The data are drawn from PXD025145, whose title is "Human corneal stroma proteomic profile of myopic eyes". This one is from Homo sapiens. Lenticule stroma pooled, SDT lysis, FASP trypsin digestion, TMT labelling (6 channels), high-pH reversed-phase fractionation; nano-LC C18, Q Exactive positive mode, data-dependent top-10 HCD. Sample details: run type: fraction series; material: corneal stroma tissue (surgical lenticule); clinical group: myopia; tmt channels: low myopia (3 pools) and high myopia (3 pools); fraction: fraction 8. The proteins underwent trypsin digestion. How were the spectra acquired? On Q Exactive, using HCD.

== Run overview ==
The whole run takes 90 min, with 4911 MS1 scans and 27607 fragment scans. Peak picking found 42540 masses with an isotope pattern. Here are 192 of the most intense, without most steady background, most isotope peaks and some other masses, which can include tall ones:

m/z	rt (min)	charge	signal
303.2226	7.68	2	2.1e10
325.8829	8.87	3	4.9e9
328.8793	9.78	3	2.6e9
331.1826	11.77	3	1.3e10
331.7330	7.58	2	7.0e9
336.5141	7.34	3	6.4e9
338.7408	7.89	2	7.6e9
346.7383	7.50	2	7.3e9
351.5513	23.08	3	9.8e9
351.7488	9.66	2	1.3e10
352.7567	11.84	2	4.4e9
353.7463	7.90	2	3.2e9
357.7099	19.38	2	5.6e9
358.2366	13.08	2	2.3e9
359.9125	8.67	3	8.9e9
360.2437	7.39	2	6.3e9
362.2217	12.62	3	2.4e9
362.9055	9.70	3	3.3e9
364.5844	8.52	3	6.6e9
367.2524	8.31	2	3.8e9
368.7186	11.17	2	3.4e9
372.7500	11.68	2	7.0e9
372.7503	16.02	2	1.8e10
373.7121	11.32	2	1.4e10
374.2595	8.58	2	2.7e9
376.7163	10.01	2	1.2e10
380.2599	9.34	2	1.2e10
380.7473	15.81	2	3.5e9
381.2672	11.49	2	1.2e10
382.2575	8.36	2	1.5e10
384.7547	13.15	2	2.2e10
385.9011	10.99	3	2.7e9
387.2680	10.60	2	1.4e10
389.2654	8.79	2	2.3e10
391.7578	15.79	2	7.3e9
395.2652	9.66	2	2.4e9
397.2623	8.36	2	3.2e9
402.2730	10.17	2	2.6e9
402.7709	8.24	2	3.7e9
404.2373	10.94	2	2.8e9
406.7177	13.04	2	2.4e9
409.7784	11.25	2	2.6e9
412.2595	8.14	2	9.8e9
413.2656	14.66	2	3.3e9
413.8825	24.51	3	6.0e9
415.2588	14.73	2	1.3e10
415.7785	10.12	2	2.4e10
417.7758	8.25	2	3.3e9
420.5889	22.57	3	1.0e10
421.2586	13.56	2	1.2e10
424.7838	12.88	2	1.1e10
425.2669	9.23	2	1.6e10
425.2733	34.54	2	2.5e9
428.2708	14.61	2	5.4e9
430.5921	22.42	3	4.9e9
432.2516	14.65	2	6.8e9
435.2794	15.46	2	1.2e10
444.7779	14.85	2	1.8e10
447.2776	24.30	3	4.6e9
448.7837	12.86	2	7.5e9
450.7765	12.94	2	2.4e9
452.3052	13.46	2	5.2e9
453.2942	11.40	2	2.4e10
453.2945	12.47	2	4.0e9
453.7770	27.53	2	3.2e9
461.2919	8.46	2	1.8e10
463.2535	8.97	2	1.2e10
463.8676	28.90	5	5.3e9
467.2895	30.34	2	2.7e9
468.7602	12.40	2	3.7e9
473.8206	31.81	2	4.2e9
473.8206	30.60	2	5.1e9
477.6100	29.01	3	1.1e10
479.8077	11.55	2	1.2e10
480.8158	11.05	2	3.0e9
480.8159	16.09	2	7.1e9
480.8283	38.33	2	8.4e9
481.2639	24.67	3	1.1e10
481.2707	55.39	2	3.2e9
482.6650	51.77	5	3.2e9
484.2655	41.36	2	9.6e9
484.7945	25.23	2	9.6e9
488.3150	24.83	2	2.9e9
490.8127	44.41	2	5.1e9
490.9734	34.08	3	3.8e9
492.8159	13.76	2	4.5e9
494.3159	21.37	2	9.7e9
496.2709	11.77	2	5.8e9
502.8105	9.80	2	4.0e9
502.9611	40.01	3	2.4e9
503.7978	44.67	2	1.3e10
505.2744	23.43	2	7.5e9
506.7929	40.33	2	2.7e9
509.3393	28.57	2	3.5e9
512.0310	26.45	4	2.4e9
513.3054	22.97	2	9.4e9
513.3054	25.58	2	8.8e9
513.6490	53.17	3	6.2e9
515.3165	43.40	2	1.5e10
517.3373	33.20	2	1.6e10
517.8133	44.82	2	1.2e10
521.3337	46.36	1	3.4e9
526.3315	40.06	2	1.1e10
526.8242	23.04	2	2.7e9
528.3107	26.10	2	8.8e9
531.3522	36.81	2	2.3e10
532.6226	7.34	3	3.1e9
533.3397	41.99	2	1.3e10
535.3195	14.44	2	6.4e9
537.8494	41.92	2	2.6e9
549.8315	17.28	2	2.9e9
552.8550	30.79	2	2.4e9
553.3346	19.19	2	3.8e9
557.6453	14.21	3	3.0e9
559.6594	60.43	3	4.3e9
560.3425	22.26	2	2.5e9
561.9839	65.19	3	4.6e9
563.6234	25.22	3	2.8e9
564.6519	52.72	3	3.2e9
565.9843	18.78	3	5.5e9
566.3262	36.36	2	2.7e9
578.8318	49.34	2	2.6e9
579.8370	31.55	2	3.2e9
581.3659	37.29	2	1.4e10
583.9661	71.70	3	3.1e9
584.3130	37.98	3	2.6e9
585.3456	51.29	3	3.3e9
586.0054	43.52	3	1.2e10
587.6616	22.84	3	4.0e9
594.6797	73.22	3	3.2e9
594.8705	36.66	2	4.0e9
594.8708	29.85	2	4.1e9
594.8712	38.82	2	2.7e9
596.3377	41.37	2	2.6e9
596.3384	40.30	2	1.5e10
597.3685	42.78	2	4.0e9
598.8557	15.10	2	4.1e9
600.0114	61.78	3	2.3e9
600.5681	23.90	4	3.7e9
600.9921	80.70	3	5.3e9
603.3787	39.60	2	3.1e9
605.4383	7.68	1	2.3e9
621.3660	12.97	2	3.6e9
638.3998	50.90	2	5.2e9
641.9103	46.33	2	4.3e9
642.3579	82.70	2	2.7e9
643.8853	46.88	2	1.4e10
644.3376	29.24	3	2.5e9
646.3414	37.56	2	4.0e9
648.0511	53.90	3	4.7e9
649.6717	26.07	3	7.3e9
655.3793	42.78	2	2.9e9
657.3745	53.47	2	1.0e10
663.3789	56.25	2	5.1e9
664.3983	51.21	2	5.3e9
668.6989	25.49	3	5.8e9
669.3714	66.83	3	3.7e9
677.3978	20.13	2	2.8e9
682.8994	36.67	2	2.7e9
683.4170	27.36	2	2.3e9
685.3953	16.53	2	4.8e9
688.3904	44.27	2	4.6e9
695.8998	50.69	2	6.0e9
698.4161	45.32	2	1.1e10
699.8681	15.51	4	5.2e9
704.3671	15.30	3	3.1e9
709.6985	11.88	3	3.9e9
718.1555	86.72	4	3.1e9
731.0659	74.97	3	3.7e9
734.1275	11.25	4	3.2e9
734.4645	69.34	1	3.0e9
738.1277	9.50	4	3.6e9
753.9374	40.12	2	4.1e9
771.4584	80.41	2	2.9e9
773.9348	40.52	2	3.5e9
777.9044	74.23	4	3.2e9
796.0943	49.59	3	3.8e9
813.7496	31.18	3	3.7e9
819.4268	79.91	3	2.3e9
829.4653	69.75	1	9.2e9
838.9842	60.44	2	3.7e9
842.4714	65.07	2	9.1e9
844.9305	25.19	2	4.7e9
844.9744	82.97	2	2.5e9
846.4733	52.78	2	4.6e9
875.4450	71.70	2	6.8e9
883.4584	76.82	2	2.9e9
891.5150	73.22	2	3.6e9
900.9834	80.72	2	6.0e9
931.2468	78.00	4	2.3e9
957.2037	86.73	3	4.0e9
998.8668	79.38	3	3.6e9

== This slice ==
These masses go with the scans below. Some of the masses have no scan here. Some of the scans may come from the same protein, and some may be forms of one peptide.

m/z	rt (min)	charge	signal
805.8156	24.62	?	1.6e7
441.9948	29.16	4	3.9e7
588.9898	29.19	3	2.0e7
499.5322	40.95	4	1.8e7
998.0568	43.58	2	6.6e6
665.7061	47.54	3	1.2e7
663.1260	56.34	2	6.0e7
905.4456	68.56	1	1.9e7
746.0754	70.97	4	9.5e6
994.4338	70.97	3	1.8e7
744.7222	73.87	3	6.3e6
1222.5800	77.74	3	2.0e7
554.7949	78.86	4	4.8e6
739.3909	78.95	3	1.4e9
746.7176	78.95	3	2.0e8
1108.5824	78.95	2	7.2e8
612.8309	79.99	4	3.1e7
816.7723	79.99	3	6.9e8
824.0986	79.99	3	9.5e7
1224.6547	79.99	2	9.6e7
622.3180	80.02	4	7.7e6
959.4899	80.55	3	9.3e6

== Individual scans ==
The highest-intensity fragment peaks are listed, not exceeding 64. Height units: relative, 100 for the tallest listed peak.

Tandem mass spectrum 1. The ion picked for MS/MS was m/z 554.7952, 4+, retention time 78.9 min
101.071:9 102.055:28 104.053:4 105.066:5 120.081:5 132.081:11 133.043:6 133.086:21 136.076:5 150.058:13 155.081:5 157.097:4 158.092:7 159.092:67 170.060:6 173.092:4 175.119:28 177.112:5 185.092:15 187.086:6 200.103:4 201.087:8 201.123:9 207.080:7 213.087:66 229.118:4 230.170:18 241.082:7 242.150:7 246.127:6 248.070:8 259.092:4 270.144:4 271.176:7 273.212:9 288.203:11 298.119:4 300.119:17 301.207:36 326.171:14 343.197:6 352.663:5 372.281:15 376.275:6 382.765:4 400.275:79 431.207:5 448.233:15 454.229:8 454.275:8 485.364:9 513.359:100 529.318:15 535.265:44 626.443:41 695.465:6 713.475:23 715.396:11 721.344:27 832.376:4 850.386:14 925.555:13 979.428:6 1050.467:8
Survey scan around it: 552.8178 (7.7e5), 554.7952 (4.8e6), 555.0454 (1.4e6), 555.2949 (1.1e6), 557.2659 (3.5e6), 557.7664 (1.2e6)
Interpretation: [TMT6plex]-AVLLSPDLQAEEWSC[Carbamidomethyl]LR
Confidence in the match: very high
Source protein: MAM domain-containing protein 2 (MAMDC2, Q7Z304)
Assignments: 175.119: y1 | 288.203: y2 | 448.233: y3 | 535.265: y4 | 721.344: y5 | 850.386: y6 | 979.428: y7 | 1050.467: y8 | 301.207: b1 | 400.275: b2 | 513.359: b3 | 626.443: b4 | 713.475: b5 | 925.555: b7 | 158.092: y1-NH3 | 271.176: y2-NH3 | 431.207: y3-NH3 | 352.663: y5-NH3 2+ | 832.376: y6-H2O | 695.465: b5-H2O | 273.212: a1 | 372.281: a2 | 485.364: a3 | 157.097: int. SP-CO | 173.092: int. AE-CO | 185.092: int. SP | 200.103: int. QA | 201.087: int. AE | 201.123: int. LS | 213.087: int. PD | 229.118: int. DL | 241.082: int. EE-H2O | 242.150: int. LQ | 248.070: int. SC[Carbamidomethyl] | 259.092: int. EE | 300.119: int. SPD | 326.171: int. PDL | 454.229: int. PDLQ | 101.071: imm Q | 102.055: imm E | 133.043: imm C(cam) | 159.092: imm W | 230.170: tag ion

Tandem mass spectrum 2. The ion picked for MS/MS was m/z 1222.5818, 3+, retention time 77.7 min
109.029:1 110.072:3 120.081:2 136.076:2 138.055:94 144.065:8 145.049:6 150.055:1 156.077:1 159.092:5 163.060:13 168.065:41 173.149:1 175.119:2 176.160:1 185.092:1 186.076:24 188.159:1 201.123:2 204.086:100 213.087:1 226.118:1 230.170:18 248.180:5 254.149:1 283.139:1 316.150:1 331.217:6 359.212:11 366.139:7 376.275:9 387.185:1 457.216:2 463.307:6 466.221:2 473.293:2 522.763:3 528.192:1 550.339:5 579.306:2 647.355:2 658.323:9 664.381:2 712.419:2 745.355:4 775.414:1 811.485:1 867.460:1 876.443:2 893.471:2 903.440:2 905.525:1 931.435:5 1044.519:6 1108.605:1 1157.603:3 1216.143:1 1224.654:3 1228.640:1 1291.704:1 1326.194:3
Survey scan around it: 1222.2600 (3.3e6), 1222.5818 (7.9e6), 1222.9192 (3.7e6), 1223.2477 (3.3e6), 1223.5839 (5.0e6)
Interpretation: [TMT6plex]-EPSDSWLIASLDLQN[Glycan:HexNAc2Hex5]SSK[TMT6plex] at M+1
Confidence in the match: high
Source protein: MAM domain-containing protein 2 (MAMDC2, Q7Z304)
Assignments: 376.275: y1 | 463.307: y2 | 550.339: y3 | 664.381: y4 | 905.525: y6 | 1291.704: y10 | 359.212: b1 | 658.323: b4 | 745.355: b5 | 931.435: b6 | 1044.519: b7 | 1157.603: b8 | 1228.640: b9 | 647.355: y4-NH3 | 775.414: y5-NH3 | 331.217: a1 | 903.440: a6 | 138.055: oxonium HexNAc fragment | 144.065: oxonium HexNAc fragment | 168.065: oxonium HexNAc-2H2O | 186.076: oxonium HexNAc-H2O | 204.086: oxonium HexNAc | 366.139: oxonium HexHexNAc | 528.192: oxonium Hex2HexNAc | 1224.654: Y0 2+ | 1326.194: Y1 2+ | 185.092: int. PS | 201.123: int. SL | 316.150: int. SLD | 387.185: int. ASLD | 159.092: imm W | 230.170: tag ion

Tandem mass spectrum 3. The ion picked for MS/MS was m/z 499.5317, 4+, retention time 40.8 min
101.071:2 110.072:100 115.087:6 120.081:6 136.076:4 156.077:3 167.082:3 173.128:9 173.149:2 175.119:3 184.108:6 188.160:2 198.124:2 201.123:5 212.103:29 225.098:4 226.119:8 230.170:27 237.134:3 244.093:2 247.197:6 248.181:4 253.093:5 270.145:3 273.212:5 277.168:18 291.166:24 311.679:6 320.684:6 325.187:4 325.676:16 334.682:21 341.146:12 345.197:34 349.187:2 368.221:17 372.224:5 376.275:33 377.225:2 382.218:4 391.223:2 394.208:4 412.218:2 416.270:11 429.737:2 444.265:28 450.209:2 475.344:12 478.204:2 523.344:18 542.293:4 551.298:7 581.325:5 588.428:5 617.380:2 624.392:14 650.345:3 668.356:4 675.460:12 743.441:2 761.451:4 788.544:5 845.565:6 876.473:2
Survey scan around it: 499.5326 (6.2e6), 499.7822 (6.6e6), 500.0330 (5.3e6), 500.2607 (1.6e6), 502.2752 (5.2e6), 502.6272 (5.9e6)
Interpretation: [TMT6plex]-N[Deamidated]VHSILPQDHTFK[TMT6plex]
Confidence in the match: very high
Source protein: MAM domain-containing protein 2 (MAMDC2, Q7Z304)
Assignments: 376.275: y1 | 523.344: y2 | 624.392: y3 | 761.451: y4 | 876.473: y5 | 551.298: y7 2+ | 345.197: b1 | 444.265: b2 | 581.325: b3 | 291.166: b3 2+ | 668.356: b4 | 334.682: b4 2+ | 391.223: b5 2+ | 743.441: y4-H2O | 372.224: y4-H2O 2+ | 429.737: y5-H2O 2+ | 542.293: y7-H2O 2+ | 650.345: b4-H2O | 325.676: b4-H2O 2+ | 382.218: b5-H2O 2+ | 416.270: a2 | 173.128: int. SI-CO | 198.124: int. PQ-CO | 201.123: int. SI | 225.098: int. HS | 226.119: int. PQ | 237.134: int. VH | 244.093: int. QD | 253.093: int. DH | 341.146: int. PQD | 478.204: int. PQDH | 101.071: imm Q | 110.072: imm H | 120.081: imm F | 230.170: tag ion

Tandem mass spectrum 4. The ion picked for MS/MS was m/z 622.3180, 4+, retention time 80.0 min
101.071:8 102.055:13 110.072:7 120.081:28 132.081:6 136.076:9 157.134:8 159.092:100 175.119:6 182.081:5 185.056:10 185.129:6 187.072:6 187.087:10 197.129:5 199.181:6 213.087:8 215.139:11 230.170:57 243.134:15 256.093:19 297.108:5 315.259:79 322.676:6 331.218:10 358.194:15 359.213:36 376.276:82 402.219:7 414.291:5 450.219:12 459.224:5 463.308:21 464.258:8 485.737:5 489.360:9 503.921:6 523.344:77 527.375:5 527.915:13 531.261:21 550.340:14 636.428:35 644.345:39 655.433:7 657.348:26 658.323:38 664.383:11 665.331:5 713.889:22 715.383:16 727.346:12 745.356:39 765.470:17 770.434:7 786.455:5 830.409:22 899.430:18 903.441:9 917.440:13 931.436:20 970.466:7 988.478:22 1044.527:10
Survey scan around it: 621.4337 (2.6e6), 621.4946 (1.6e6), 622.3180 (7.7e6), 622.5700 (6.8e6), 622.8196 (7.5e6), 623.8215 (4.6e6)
Interpretation: [TMT6plex]-EPSDSWLIASLDLQNSSK[TMT6plex] and a calcium ion in place of two protons (+37.947 Da), position not fixed by the fragments
Confidence in the match: high
Source protein: MAM domain-containing protein 2 (MAMDC2, Q7Z304)
Assignments: 376.276: y1 | 463.308: y2 | 550.340: y3 | 664.383: y4 | 665.331: y10 2+ | 359.213: b1 | 658.323: b4 | 745.356: b5 | 931.436: b6 | 1044.527: b7 | 727.346: b5-H2O | 331.218: a1 | 903.441: a6 | 101.071: imm Q | 102.055: imm E | 159.092: imm W | 230.170: tag ion

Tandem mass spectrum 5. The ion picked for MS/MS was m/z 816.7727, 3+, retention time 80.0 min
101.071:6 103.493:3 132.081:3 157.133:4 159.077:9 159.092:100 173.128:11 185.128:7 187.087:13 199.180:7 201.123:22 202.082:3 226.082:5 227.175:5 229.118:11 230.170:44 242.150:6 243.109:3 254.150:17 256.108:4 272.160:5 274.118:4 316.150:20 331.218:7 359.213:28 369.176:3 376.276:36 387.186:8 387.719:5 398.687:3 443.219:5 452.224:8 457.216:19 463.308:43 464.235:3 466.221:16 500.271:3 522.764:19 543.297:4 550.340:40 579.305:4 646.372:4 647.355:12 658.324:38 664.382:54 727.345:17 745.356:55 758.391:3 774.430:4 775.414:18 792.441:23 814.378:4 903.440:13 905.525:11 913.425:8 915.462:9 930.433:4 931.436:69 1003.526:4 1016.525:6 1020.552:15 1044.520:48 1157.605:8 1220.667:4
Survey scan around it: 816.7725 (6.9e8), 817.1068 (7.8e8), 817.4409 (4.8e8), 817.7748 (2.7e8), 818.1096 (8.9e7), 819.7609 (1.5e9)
Relative to scan 4, the neutral mass is about 37.95 Da lighter. Shared peaks include scan 4's b4, b5, b6, b7, y1, y2, y3 and y4.
Interpretation: [TMT6plex]-EPSDSWLIASLDLQNSSK[TMT6plex]
Confidence in the match: very high
Source protein: MAM domain-containing protein 2 (MAMDC2, Q7Z304)
Assignments: 376.276: y1 | 463.308: y2 | 550.340: y3 | 664.382: y4 | 792.441: y5 | 905.525: y6 | 1020.552: y7 | 1220.667: y9 | 359.213: b1 | 543.297: b3 | 658.324: b4 | 745.356: b5 | 931.436: b6 | 1044.520: b7 | 1157.605: b8 | 646.372: y4-H2O | 647.355: y4-NH3 | 774.430: y5-H2O | 775.414: y5-NH3 | 387.719: y5-H2O 2+ | 1003.526: y7-NH3 | 727.345: b5-H2O | 913.425: b6-H2O | 331.218: a1 | 903.440: a6 | 1016.525: a7 | 157.133: int. IA-CO | 159.077: int. AS | 173.128: int. SL-CO | 185.128: int. IA | 199.180: int. LI-CO | 201.123: int. SL | 202.082: int. NS | 227.175: int. LI | 229.118: int. LD | 242.150: int. LQ | 243.109: int. QN | 254.150: int. IAS-H2O | 256.108: int. SW-H2O | 272.160: int. IAS | 274.118: int. SW | 316.150: int. SLD | 387.186: int. ASLD | 101.071: imm Q | 159.092: imm W | 230.170: tag ion

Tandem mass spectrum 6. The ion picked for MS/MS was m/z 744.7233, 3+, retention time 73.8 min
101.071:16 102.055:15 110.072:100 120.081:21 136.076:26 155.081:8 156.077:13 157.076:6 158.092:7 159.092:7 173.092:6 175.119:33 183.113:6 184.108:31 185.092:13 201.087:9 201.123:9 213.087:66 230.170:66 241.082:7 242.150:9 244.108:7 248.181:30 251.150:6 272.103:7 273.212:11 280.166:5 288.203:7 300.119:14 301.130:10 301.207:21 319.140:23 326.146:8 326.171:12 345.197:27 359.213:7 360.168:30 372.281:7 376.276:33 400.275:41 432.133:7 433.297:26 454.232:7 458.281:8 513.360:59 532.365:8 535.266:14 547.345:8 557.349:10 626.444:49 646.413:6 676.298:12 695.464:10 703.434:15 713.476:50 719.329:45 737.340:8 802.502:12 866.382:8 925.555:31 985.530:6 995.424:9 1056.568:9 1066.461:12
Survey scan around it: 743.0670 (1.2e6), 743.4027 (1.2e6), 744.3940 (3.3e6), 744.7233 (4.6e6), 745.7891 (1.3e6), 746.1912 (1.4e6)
Relative to scan 1, the neutral mass is about 16.00 Da heavier. Recurring here: scan 1's b2, b3, b4, b5, b7, y1, y2 and y4. Moved by the same mass: that scan's y5 to 737.340, y6 to 866.382, y7 to 995.424, y8 to 1066.461.
Interpretation: [TMT6plex]-AVLLSPDLQAEEW[Oxidation]SC[Carbamidomethyl]LR
Confidence in the match: high
Source protein: MAM domain-containing protein 2 (MAMDC2, Q7Z304)
Assignments: 175.119: y1 | 288.203: y2 | 535.266: y4 | 737.340: y5 | 866.382: y6 | 995.424: y7 | 1066.461: y8 | 301.207: b1 | 400.275: b2 | 513.360: b3 | 626.444: b4 | 713.476: b5 | 925.555: b7 | 158.092: y1-NH3 | 719.329: y5-H2O | 360.168: y5-H2O 2+ | 695.464: b5-H2O | 273.212: a1 | 372.281: a2 | 300.119: int. SPD | 326.171: int. PDL | 454.232: int. PDLQ | 101.071: imm Q | 102.055: imm E | 159.092: imm W | 230.170: tag ion

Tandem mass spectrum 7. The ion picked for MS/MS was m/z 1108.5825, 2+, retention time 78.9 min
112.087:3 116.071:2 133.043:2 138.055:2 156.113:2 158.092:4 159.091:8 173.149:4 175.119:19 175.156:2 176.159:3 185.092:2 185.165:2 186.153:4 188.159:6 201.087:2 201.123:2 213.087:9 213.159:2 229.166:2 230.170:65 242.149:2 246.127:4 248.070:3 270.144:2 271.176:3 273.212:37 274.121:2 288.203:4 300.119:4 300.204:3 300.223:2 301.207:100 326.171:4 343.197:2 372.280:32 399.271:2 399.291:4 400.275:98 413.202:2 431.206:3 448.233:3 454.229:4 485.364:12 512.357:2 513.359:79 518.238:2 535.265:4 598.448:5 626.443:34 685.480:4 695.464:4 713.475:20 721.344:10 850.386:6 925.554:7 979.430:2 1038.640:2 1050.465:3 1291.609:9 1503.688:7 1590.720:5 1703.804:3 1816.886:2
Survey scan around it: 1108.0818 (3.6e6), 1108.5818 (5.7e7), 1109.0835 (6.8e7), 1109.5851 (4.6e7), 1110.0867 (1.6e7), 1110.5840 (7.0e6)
Same neutral mass as scan 1, in a different charge state and at about the same time. Recurring here: that scan's y1, y2, y3, y4, y5, y6, y7 and y8.
Interpretation: [TMT6plex]-AVLLSPDLQAEEWSC[Carbamidomethyl]LR
Confidence in the match: very high
Source protein: MAM domain-containing protein 2 (MAMDC2, Q7Z304)
Assignments: 175.119: y1 | 288.203: y2 | 448.233: y3 | 535.265: y4 | 721.344: y5 | 850.386: y6 | 979.430: y7 | 1050.465: y8 | 1291.609: y10 | 1503.688: y12 | 1590.720: y13 | 1703.804: y14 | 1816.886: y15 | 301.207: b1 | 400.275: b2 | 513.359: b3 | 626.443: b4 | 713.475: b5 | 925.554: b7 | 1038.640: b8 | 158.092: y1-NH3 | 271.176: y2-NH3 | 431.206: y3-NH3 | 518.238: y4-NH3 | 695.464: b5-H2O | 273.212: a1 | 372.280: a2 | 485.364: a3 | 598.448: a4 | 685.480: a5 | 185.092: int. SP | 185.165: int. VL-CO | 201.087: int. AE | 201.123: int. LS | 213.087: int. PD | 213.159: int. VL | 242.149: int. LQ | 246.127: int. C[Carbamidomethyl]L-CO | 248.070: int. SC[Carbamidomethyl] | 274.121: int. C[Carbamidomethyl]L | 300.119: int. SPD | 326.171: int. PDL | 413.202: int. LSPD | 454.229: int. PDLQ | 112.087: imm R-NH3 | 133.043: imm C(cam) | 159.091: imm W | 230.170: tag ion

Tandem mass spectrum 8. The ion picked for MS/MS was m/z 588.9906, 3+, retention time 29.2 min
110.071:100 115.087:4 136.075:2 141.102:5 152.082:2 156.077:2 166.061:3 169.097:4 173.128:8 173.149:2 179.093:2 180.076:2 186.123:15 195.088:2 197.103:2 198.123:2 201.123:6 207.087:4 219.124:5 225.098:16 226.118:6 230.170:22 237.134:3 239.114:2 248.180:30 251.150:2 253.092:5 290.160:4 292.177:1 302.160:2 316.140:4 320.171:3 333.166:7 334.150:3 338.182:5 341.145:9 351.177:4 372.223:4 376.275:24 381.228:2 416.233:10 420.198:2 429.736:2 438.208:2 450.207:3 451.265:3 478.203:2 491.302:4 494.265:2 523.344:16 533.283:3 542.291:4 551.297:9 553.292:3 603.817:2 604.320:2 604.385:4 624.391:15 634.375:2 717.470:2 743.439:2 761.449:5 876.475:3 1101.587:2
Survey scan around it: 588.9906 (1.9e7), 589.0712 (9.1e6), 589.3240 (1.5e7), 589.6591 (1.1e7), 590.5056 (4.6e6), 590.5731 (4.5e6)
Relative to scan 3, the neutral mass is about 230.15 Da lighter. Shared peaks include scan 3's y1, y2, y3, y4 and y5. Moved by the same mass: that scan's b3 to 351.177, b4 to 438.208.
Interpretation: NVHSILPQDHTFK[TMT6plex]
Confidence in the match: very high
Source protein: MAM domain-containing protein 2 (MAMDC2, Q7Z304)
Assignments: 376.275: y1 | 523.344: y2 | 624.391: y3 | 761.449: y4 | 381.228: y4 2+ | 876.475: y5 | 1101.587: y7 | 351.177: b3 | 438.208: b4 | 551.297: b5 | 743.439: y4-H2O | 372.223: y4-H2O 2+ | 429.736: y5-H2O 2+ | 542.291: y7-H2O 2+ | 333.166: b3-H2O | 334.150: b3-NH3 | 420.198: b4-H2O | 533.283: b5-H2O | 186.123: a2 | 173.128: int. SI-CO | 197.103: int. HS-CO | 198.123: int. PQ-CO | 201.123: int. SI | 207.087: int. HS-H2O | 225.098: int. HS | 226.118: int. PQ | 237.134: int. VH | 239.114: int. HT | 253.092: int. DH | 320.171: int. HSI-H2O | 338.182: int. HSI | 341.145: int. PQD | 451.265: int. HSIL | 478.203: int. PQDH | 110.071: imm H | 230.170: tag ion

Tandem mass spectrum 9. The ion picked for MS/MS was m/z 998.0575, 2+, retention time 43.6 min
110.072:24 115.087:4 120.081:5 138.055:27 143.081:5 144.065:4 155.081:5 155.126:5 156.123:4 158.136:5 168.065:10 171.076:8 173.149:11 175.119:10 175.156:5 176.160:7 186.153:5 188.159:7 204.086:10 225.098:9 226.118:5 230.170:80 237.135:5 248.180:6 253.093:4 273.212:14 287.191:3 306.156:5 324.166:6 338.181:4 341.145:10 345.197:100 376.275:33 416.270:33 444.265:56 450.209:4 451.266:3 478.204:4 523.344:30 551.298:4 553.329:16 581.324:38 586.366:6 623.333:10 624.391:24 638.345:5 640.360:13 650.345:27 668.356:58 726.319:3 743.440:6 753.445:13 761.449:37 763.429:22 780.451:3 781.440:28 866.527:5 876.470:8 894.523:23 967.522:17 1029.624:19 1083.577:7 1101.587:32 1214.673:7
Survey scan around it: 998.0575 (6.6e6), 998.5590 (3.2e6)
Same neutral mass as scan 3, in a different charge state, but 3 min later. Shared peaks include scan 3's b3, b4, y1, y2, y3, y4, y5 and y7 2+.
Interpretation: [TMT6plex]-N[Deamidated]VHSILPQDHTFK[TMT6plex]
Confidence in the match: very high
Source protein: MAM domain-containing protein 2 (MAMDC2, Q7Z304)
Assignments: 376.275: y1 | 523.344: y2 | 624.391: y3 | 761.449: y4 | 876.470: y5 | 1101.587: y7 | 551.298: y7 2+ | 1214.673: y8 | 345.197: b1 | 444.265: b2 | 581.324: b3 | 668.356: b4 | 781.440: b5 | 894.523: b6 | 743.440: y4-H2O | 1083.577: y7-H2O | 650.345: b4-H2O | 763.429: b5-H2O | 416.270: a2 | 553.329: a3 | 640.360: a4 | 753.445: a5 | 866.527: a6 | 225.098: int. HS | 226.118: int. PQ | 237.135: int. VH | 253.093: int. DH | 306.156: int. VHS-H2O | 324.166: int. VHS | 338.181: int. HSI | 341.145: int. PQD | 451.266: int. HSIL | 478.204: int. PQDH | 726.319: int. PQDHTF | 110.072: imm H | 120.081: imm F | 230.170: tag ion

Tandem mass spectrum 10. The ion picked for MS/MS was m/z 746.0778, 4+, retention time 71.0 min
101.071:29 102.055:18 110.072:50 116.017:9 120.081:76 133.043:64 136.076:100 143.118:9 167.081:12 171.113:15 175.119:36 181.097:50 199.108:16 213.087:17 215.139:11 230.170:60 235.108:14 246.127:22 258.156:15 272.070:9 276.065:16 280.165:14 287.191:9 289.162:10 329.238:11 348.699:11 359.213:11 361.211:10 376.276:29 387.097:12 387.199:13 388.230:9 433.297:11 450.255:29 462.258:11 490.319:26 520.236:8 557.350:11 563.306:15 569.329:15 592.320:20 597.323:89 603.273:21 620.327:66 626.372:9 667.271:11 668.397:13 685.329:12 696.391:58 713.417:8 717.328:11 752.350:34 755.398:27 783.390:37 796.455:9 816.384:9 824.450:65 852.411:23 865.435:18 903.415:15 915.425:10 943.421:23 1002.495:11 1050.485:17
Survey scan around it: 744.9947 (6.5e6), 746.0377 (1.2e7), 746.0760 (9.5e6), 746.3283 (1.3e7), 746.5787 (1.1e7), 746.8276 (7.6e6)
Interpretation: [TMT6plex]-MTTGYC[Carbamidomethyl]IEC[Carbamidomethyl]DFEENHLC[Carbamidomethyl]GFVNR
Confidence in the match: very high
Source protein: MAM domain-containing protein 2 (MAMDC2, Q7Z304)
Assignments: 175.119: y1 | 289.162: y2 | 388.230: y3 | 592.320: y5 | 752.350: y6 | 865.435: y7 | 1002.495: y8 | 361.211: b1 | 462.258: b2 | 563.306: b3 | 620.327: b4 | 783.390: b5 | 943.421: b6 | 755.398: a5 | 915.425: a6 | 102.055: imm E | 110.072: imm H | 120.081: imm F | 133.043: imm C(cam) | 136.076: imm Y | 230.170: tag ion

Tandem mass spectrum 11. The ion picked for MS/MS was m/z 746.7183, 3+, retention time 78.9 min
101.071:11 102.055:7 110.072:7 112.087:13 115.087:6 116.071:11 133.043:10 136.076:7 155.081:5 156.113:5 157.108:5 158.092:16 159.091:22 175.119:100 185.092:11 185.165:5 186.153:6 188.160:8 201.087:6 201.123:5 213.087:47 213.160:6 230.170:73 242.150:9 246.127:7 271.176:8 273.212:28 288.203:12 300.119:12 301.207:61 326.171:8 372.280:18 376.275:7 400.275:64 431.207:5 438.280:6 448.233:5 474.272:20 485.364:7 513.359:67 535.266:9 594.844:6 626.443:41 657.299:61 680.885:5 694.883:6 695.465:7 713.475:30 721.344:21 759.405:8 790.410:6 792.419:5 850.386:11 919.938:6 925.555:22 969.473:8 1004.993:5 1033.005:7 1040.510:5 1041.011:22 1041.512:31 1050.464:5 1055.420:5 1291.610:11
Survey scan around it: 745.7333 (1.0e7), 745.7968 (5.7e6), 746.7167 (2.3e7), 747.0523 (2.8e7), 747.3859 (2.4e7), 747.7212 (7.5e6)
Compared with scan 1, the neutral mass is about 21.98 Da heavier. Shared peaks include that scan's b5, y1, y2, y3, y4, y5, y6 and y8.
Interpretation: [TMT6plex]-AVLLSPDLQAEEWSC[Carbamidomethyl]LR with a sodium ion in place of a proton (+21.982 Da); the site is not settled
Confidence in the match: high
Source protein: MAM domain-containing protein 2 (MAMDC2, Q7Z304)
Assignments: 175.119: y1 | 288.203: y2 | 448.233: y3 | 535.266: y4 | 721.344: y5 | 850.386: y6 | 1050.464: y8 | 1291.610: y10 | 919.938: y15 2+ | 969.473: y16 2+ | 301.207: b1 | 400.275: b2 | 513.359: b3 | 626.443: b4 | 713.475: b5 | 157.108: y1-H2O | 158.092: y1-NH3 | 271.176: y2-NH3 | 431.207: y3-NH3 | 695.465: b5-H2O | 273.212: a1 | 372.280: a2 | 485.364: a3 | 185.092: int. SP | 185.165: int. VL-CO | 201.087: int. AE | 201.123: int. LS | 213.160: int. VL | 242.150: int. LQ | 101.071: imm Q | 102.055: imm E | 112.087: imm R-NH3 | 133.043: imm C(cam) | 159.091: imm W | 230.170: tag ion

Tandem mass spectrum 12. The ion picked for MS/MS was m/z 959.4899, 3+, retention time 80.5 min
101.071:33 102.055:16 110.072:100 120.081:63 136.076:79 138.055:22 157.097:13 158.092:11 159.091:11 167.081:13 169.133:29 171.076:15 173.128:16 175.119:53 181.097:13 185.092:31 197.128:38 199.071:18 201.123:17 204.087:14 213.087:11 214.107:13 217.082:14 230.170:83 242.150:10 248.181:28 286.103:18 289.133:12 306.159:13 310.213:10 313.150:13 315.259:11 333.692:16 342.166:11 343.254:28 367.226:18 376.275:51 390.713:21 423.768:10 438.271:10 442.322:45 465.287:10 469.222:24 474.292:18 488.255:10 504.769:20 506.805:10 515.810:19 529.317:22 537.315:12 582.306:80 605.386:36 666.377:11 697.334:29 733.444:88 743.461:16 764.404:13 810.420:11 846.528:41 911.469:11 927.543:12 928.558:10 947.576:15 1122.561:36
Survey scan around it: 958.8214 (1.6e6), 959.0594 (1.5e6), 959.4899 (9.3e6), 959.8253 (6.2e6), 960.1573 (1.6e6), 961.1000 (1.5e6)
Interpretation: [TMT6plex]-LVYQITTSSESLSDPSQLN[Deamidated]LYMR at M+1
Confidence in the match: high
Source protein: MAM domain-containing protein 2 (MAMDC2, Q7Z304)
Assignments: 175.119: y1 | 306.159: y2 | 469.222: y3 | 582.306: y4 | 697.334: y5 | 810.420: y6 | 1122.561: y9 | 343.254: b1 | 442.322: b2 | 605.386: b3 | 733.444: b4 | 846.528: b5 | 947.576: b6 | 158.092: y1-NH3 | 289.133: y2-NH3 | 315.259: a1 | 313.150: int. PSQ | 101.071: imm Q | 102.055: imm E | 136.076: imm Y | 230.170: tag ion

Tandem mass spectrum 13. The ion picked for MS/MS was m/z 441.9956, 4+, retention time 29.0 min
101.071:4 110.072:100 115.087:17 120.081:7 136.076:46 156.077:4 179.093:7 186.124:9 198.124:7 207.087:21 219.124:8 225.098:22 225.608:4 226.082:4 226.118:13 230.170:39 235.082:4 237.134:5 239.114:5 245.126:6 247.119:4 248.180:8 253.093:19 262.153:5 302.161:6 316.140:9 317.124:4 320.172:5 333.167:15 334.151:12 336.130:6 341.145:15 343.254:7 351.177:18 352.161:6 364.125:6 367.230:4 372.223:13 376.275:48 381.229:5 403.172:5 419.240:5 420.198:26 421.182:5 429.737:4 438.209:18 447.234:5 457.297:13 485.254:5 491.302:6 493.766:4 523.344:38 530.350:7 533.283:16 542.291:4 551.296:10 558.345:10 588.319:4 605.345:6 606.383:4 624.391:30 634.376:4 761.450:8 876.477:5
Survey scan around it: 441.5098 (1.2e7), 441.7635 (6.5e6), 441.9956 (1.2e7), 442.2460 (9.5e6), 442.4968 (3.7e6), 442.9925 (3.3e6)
Same neutral mass as scan 8, in a different charge state and at about the same time. The peaks in common include scan 8's b4, b5, y1, y2, y3, y4, y4 2+ and y5.
Interpretation: NVHSILPQDHTFK[TMT6plex]
Confidence in the match: very high
Source protein: MAM domain-containing protein 2 (MAMDC2, Q7Z304)
Assignments: 376.275: y1 | 523.344: y2 | 624.391: y3 | 761.450: y4 | 381.229: y4 2+ | 876.477: y5 | 351.177: b3 | 438.209: b4 | 551.296: b5 | 606.383: y3-H2O | 372.223: y4-H2O 2+ | 429.737: y5-H2O 2+ | 542.291: y7-H2O 2+ | 333.167: b3-H2O | 334.151: b3-NH3 | 420.198: b4-H2O | 421.182: b4-NH3 | 533.283: b5-H2O | 186.124: a2 | 198.124: int. PQ-CO | 207.087: int. HS-H2O | 225.098: int. HS | 226.118: int. PQ | 237.134: int. VH | 239.114: int. HT | 253.093: int. DH | 341.145: int. PQD | 101.071: imm Q | 110.072: imm H | 120.081: imm F | 230.170: tag ion

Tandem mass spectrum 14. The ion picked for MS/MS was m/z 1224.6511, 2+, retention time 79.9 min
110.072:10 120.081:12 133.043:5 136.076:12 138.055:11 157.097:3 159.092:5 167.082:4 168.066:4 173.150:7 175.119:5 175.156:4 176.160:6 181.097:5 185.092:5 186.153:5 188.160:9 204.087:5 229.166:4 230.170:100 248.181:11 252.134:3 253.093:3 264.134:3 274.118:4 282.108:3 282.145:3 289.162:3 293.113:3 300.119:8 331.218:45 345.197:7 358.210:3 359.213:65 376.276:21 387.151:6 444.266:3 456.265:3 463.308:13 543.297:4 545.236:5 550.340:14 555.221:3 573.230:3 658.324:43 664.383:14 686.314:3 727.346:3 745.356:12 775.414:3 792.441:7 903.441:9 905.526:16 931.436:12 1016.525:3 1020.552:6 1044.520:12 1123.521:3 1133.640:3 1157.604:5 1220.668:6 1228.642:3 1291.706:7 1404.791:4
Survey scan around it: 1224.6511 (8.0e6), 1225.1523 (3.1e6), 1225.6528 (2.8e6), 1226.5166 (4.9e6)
The same neutral mass as scan 5, at another charge and at about the same time. Shared peaks include scan 5's y1, y2, y3, y4, y5, y6, y7 and y9.
Interpretation: [TMT6plex]-EPSDSWLIASLDLQNSSK[TMT6plex]
Confidence in the match: very high
Source protein: MAM domain-containing protein 2 (MAMDC2, Q7Z304)
Assignments: 376.276: y1 | 463.308: y2 | 550.340: y3 | 664.383: y4 | 792.441: y5 | 905.526: y6 | 1020.552: y7 | 1133.640: y8 | 1220.668: y9 | 1291.706: y10 | 1404.791: y11 | 359.213: b1 | 456.265: b2 | 543.297: b3 | 658.324: b4 | 745.356: b5 | 931.436: b6 | 1044.520: b7 | 1157.604: b8 | 1228.642: b9 | 775.414: y5-NH3 | 727.346: b5-H2O | 331.218: a1 | 903.441: a6 | 1016.525: a7 | 157.097: int. PS-CO | 167.082: int. PS-H2O | 185.092: int. PS | 274.118: int. SW | 282.108: int. PSD-H2O | 300.119: int. PSD | 387.151: int. PSDS | 573.230: int. PSDSW | 686.314: int. PSDSWL | 159.092: imm W | 230.170: tag ion

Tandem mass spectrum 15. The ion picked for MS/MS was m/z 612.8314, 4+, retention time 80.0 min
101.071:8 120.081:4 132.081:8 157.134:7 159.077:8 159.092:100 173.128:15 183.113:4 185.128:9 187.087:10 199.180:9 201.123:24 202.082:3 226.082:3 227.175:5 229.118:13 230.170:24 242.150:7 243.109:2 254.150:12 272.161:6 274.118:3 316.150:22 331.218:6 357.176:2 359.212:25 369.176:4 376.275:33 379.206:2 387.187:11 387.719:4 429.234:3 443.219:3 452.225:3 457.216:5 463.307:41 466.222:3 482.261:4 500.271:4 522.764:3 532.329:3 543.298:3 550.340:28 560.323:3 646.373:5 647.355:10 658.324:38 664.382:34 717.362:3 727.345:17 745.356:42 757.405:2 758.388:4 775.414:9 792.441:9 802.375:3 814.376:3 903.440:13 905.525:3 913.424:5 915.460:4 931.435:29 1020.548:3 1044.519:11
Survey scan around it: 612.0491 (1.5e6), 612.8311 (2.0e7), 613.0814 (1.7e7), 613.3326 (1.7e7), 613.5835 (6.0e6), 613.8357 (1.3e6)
Same neutral mass as scan 5, at another charge and at about the same time. Recurring here: scan 5's b7, y1, y2, y3, y4, y5, y6 and y7.
Interpretation: [TMT6plex]-EPSDSWLIASLDLQNSSK[TMT6plex]
Confidence in the match: very high
Source protein: MAM domain-containing protein 2 (MAMDC2, Q7Z304)
Assignments: 376.275: y1 | 463.307: y2 | 550.340: y3 | 664.382: y4 | 792.441: y5 | 905.525: y6 | 1020.548: y7 | 359.212: b1 | 543.298: b3 | 658.324: b4 | 745.356: b5 | 931.435: b6 | 1044.519: b7 | 532.329: y3-H2O | 646.373: y4-H2O | 647.355: y4-NH3 | 775.414: y5-NH3 | 387.719: y5-H2O 2+ | 727.345: b5-H2O | 913.424: b6-H2O | 331.218: a1 | 717.362: a5 | 903.440: a6 | 157.134: int. IA-CO | 159.077: int. AS | 173.128: int. SL-CO | 183.113: int. SL-H2O | 185.128: int. IA | 199.180: int. LI-CO | 201.123: int. SL | 202.082: int. NS | 227.175: int. LI | 229.118: int. LD | 242.150: int. LQ | 243.109: int. QN | 254.150: int. IAS-H2O | 272.161: int. IAS | 274.118: int. SW | 316.150: int. SLD | 357.176: int. DLQ | 387.187: int. ASLD | 429.234: int. SLDL | 101.071: imm Q | 159.092: imm W | 230.170: tag ion

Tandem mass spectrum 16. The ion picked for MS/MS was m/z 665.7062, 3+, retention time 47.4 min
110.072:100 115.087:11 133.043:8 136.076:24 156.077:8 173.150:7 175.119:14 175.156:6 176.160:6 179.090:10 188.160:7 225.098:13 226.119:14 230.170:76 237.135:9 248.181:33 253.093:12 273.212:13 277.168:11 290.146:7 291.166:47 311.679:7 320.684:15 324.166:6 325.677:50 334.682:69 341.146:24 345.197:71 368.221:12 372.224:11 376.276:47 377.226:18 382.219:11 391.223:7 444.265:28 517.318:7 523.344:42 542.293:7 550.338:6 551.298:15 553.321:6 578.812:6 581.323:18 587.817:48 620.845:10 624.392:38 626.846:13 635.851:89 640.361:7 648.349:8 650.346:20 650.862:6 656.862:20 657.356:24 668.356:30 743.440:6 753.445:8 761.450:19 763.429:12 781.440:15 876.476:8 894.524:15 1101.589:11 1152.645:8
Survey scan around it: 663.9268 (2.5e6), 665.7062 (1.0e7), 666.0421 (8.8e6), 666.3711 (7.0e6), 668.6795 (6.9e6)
The same neutral mass as scan 3, at another charge, but 7 min later. Shared peaks include that scan's b4 2+, b5 2+, y1, y2, y3, y4, y5 and y7 2+.
Interpretation: [TMT6plex]-N[Deamidated]VHSILPQDHTFK[TMT6plex]
Confidence in the match: very high
Source protein: MAM domain-containing protein 2 (MAMDC2, Q7Z304)
Assignments: 376.276: y1 | 523.344: y2 | 624.392: y3 | 761.450: y4 | 876.476: y5 | 1101.589: y7 | 551.298: y7 2+ | 345.197: b1 | 444.265: b2 | 581.323: b3 | 291.166: b3 2+ | 668.356: b4 | 334.682: b4 2+ | 781.440: b5 | 391.223: b5 2+ | 894.524: b6 | 743.440: y4-H2O | 372.224: y4-H2O 2+ | 542.293: y7-H2O 2+ | 650.346: b4-H2O | 325.677: b4-H2O 2+ | 763.429: b5-H2O | 382.219: b5-H2O 2+ | 640.361: a4 | 753.445: a5 | 225.098: int. HS | 226.119: int. PQ | 237.135: int. VH | 253.093: int. DH | 324.166: int. VHS | 341.146: int. PQD | 110.072: imm H | 230.170: tag ion

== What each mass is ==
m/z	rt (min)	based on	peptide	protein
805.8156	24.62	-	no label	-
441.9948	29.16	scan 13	NVHSILPQDHTFK[TMT6plex]	MAMDC2
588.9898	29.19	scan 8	NVHSILPQDHTFK[TMT6plex]	MAMDC2
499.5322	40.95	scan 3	[TMT6plex]-N[Deamidated]VHSILPQDHTFK[TMT6plex]	MAMDC2
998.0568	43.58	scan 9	[TMT6plex]-N[Deamidated]VHSILPQDHTFK[TMT6plex]	MAMDC2
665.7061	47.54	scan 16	[TMT6plex]-N[Deamidated]VHSILPQDHTFK[TMT6plex]	MAMDC2
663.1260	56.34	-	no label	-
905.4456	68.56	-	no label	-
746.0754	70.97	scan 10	[TMT6plex]-MTTGYC[Carbamidomethyl]IEC[Carbamidomethyl]DFEENHLC[Carbamidomethyl]GFVNR	MAMDC2
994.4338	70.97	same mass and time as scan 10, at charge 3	[TMT6plex]-MTTGYC[Carbamidomethyl]IEC[Carbamidomethyl]DFEENHLC[Carbamidomethyl]GFVNR	MAMDC2
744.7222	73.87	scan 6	[TMT6plex]-AVLLSPDLQAEEW[Oxidation]SC[Carbamidomethyl]LR	MAMDC2
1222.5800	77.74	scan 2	[TMT6plex]-EPSDSWLIASLDLQN[Glycan:HexNAc2Hex5]SSK[TMT6plex] at M+1	MAMDC2
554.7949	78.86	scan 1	[TMT6plex]-AVLLSPDLQAEEWSC[Carbamidomethyl]LR	MAMDC2
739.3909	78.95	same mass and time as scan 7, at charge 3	[TMT6plex]-AVLLSPDLQAEEWSC[Carbamidomethyl]LR	MAMDC2
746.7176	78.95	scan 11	[TMT6plex]-AVLLSPDLQAEEWSC[Carbamidomethyl]LR with a sodium ion in place of a proton (+21.982 Da); the site is not settled	MAMDC2
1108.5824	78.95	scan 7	[TMT6plex]-AVLLSPDLQAEEWSC[Carbamidomethyl]LR	MAMDC2
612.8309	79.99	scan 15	[TMT6plex]-EPSDSWLIASLDLQNSSK[TMT6plex]	MAMDC2
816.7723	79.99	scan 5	[TMT6plex]-EPSDSWLIASLDLQNSSK[TMT6plex]	MAMDC2
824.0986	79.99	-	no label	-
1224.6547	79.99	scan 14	[TMT6plex]-EPSDSWLIASLDLQNSSK[TMT6plex]	MAMDC2
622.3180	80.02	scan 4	[TMT6plex]-EPSDSWLIASLDLQNSSK[TMT6plex] and a calcium ion in place of two protons (+37.947 Da), position not fixed by the fragments	MAMDC2
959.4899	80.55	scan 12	[TMT6plex]-LVYQITTSSESLSDPSQLN[Deamidated]LYMR at M+1	MAMDC2

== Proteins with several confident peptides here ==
- Scans 1, 2, 3, 4, 5, 6, 7, 8, 9, 10, 11, 12, 13, 14, 15 and 16: 5 peptides of MAM domain-containing protein 2 (MAMDC2, Q7Z304). These scans cover residues 66-105, 120-137, 162-183 and 199-211 of its 686 residues.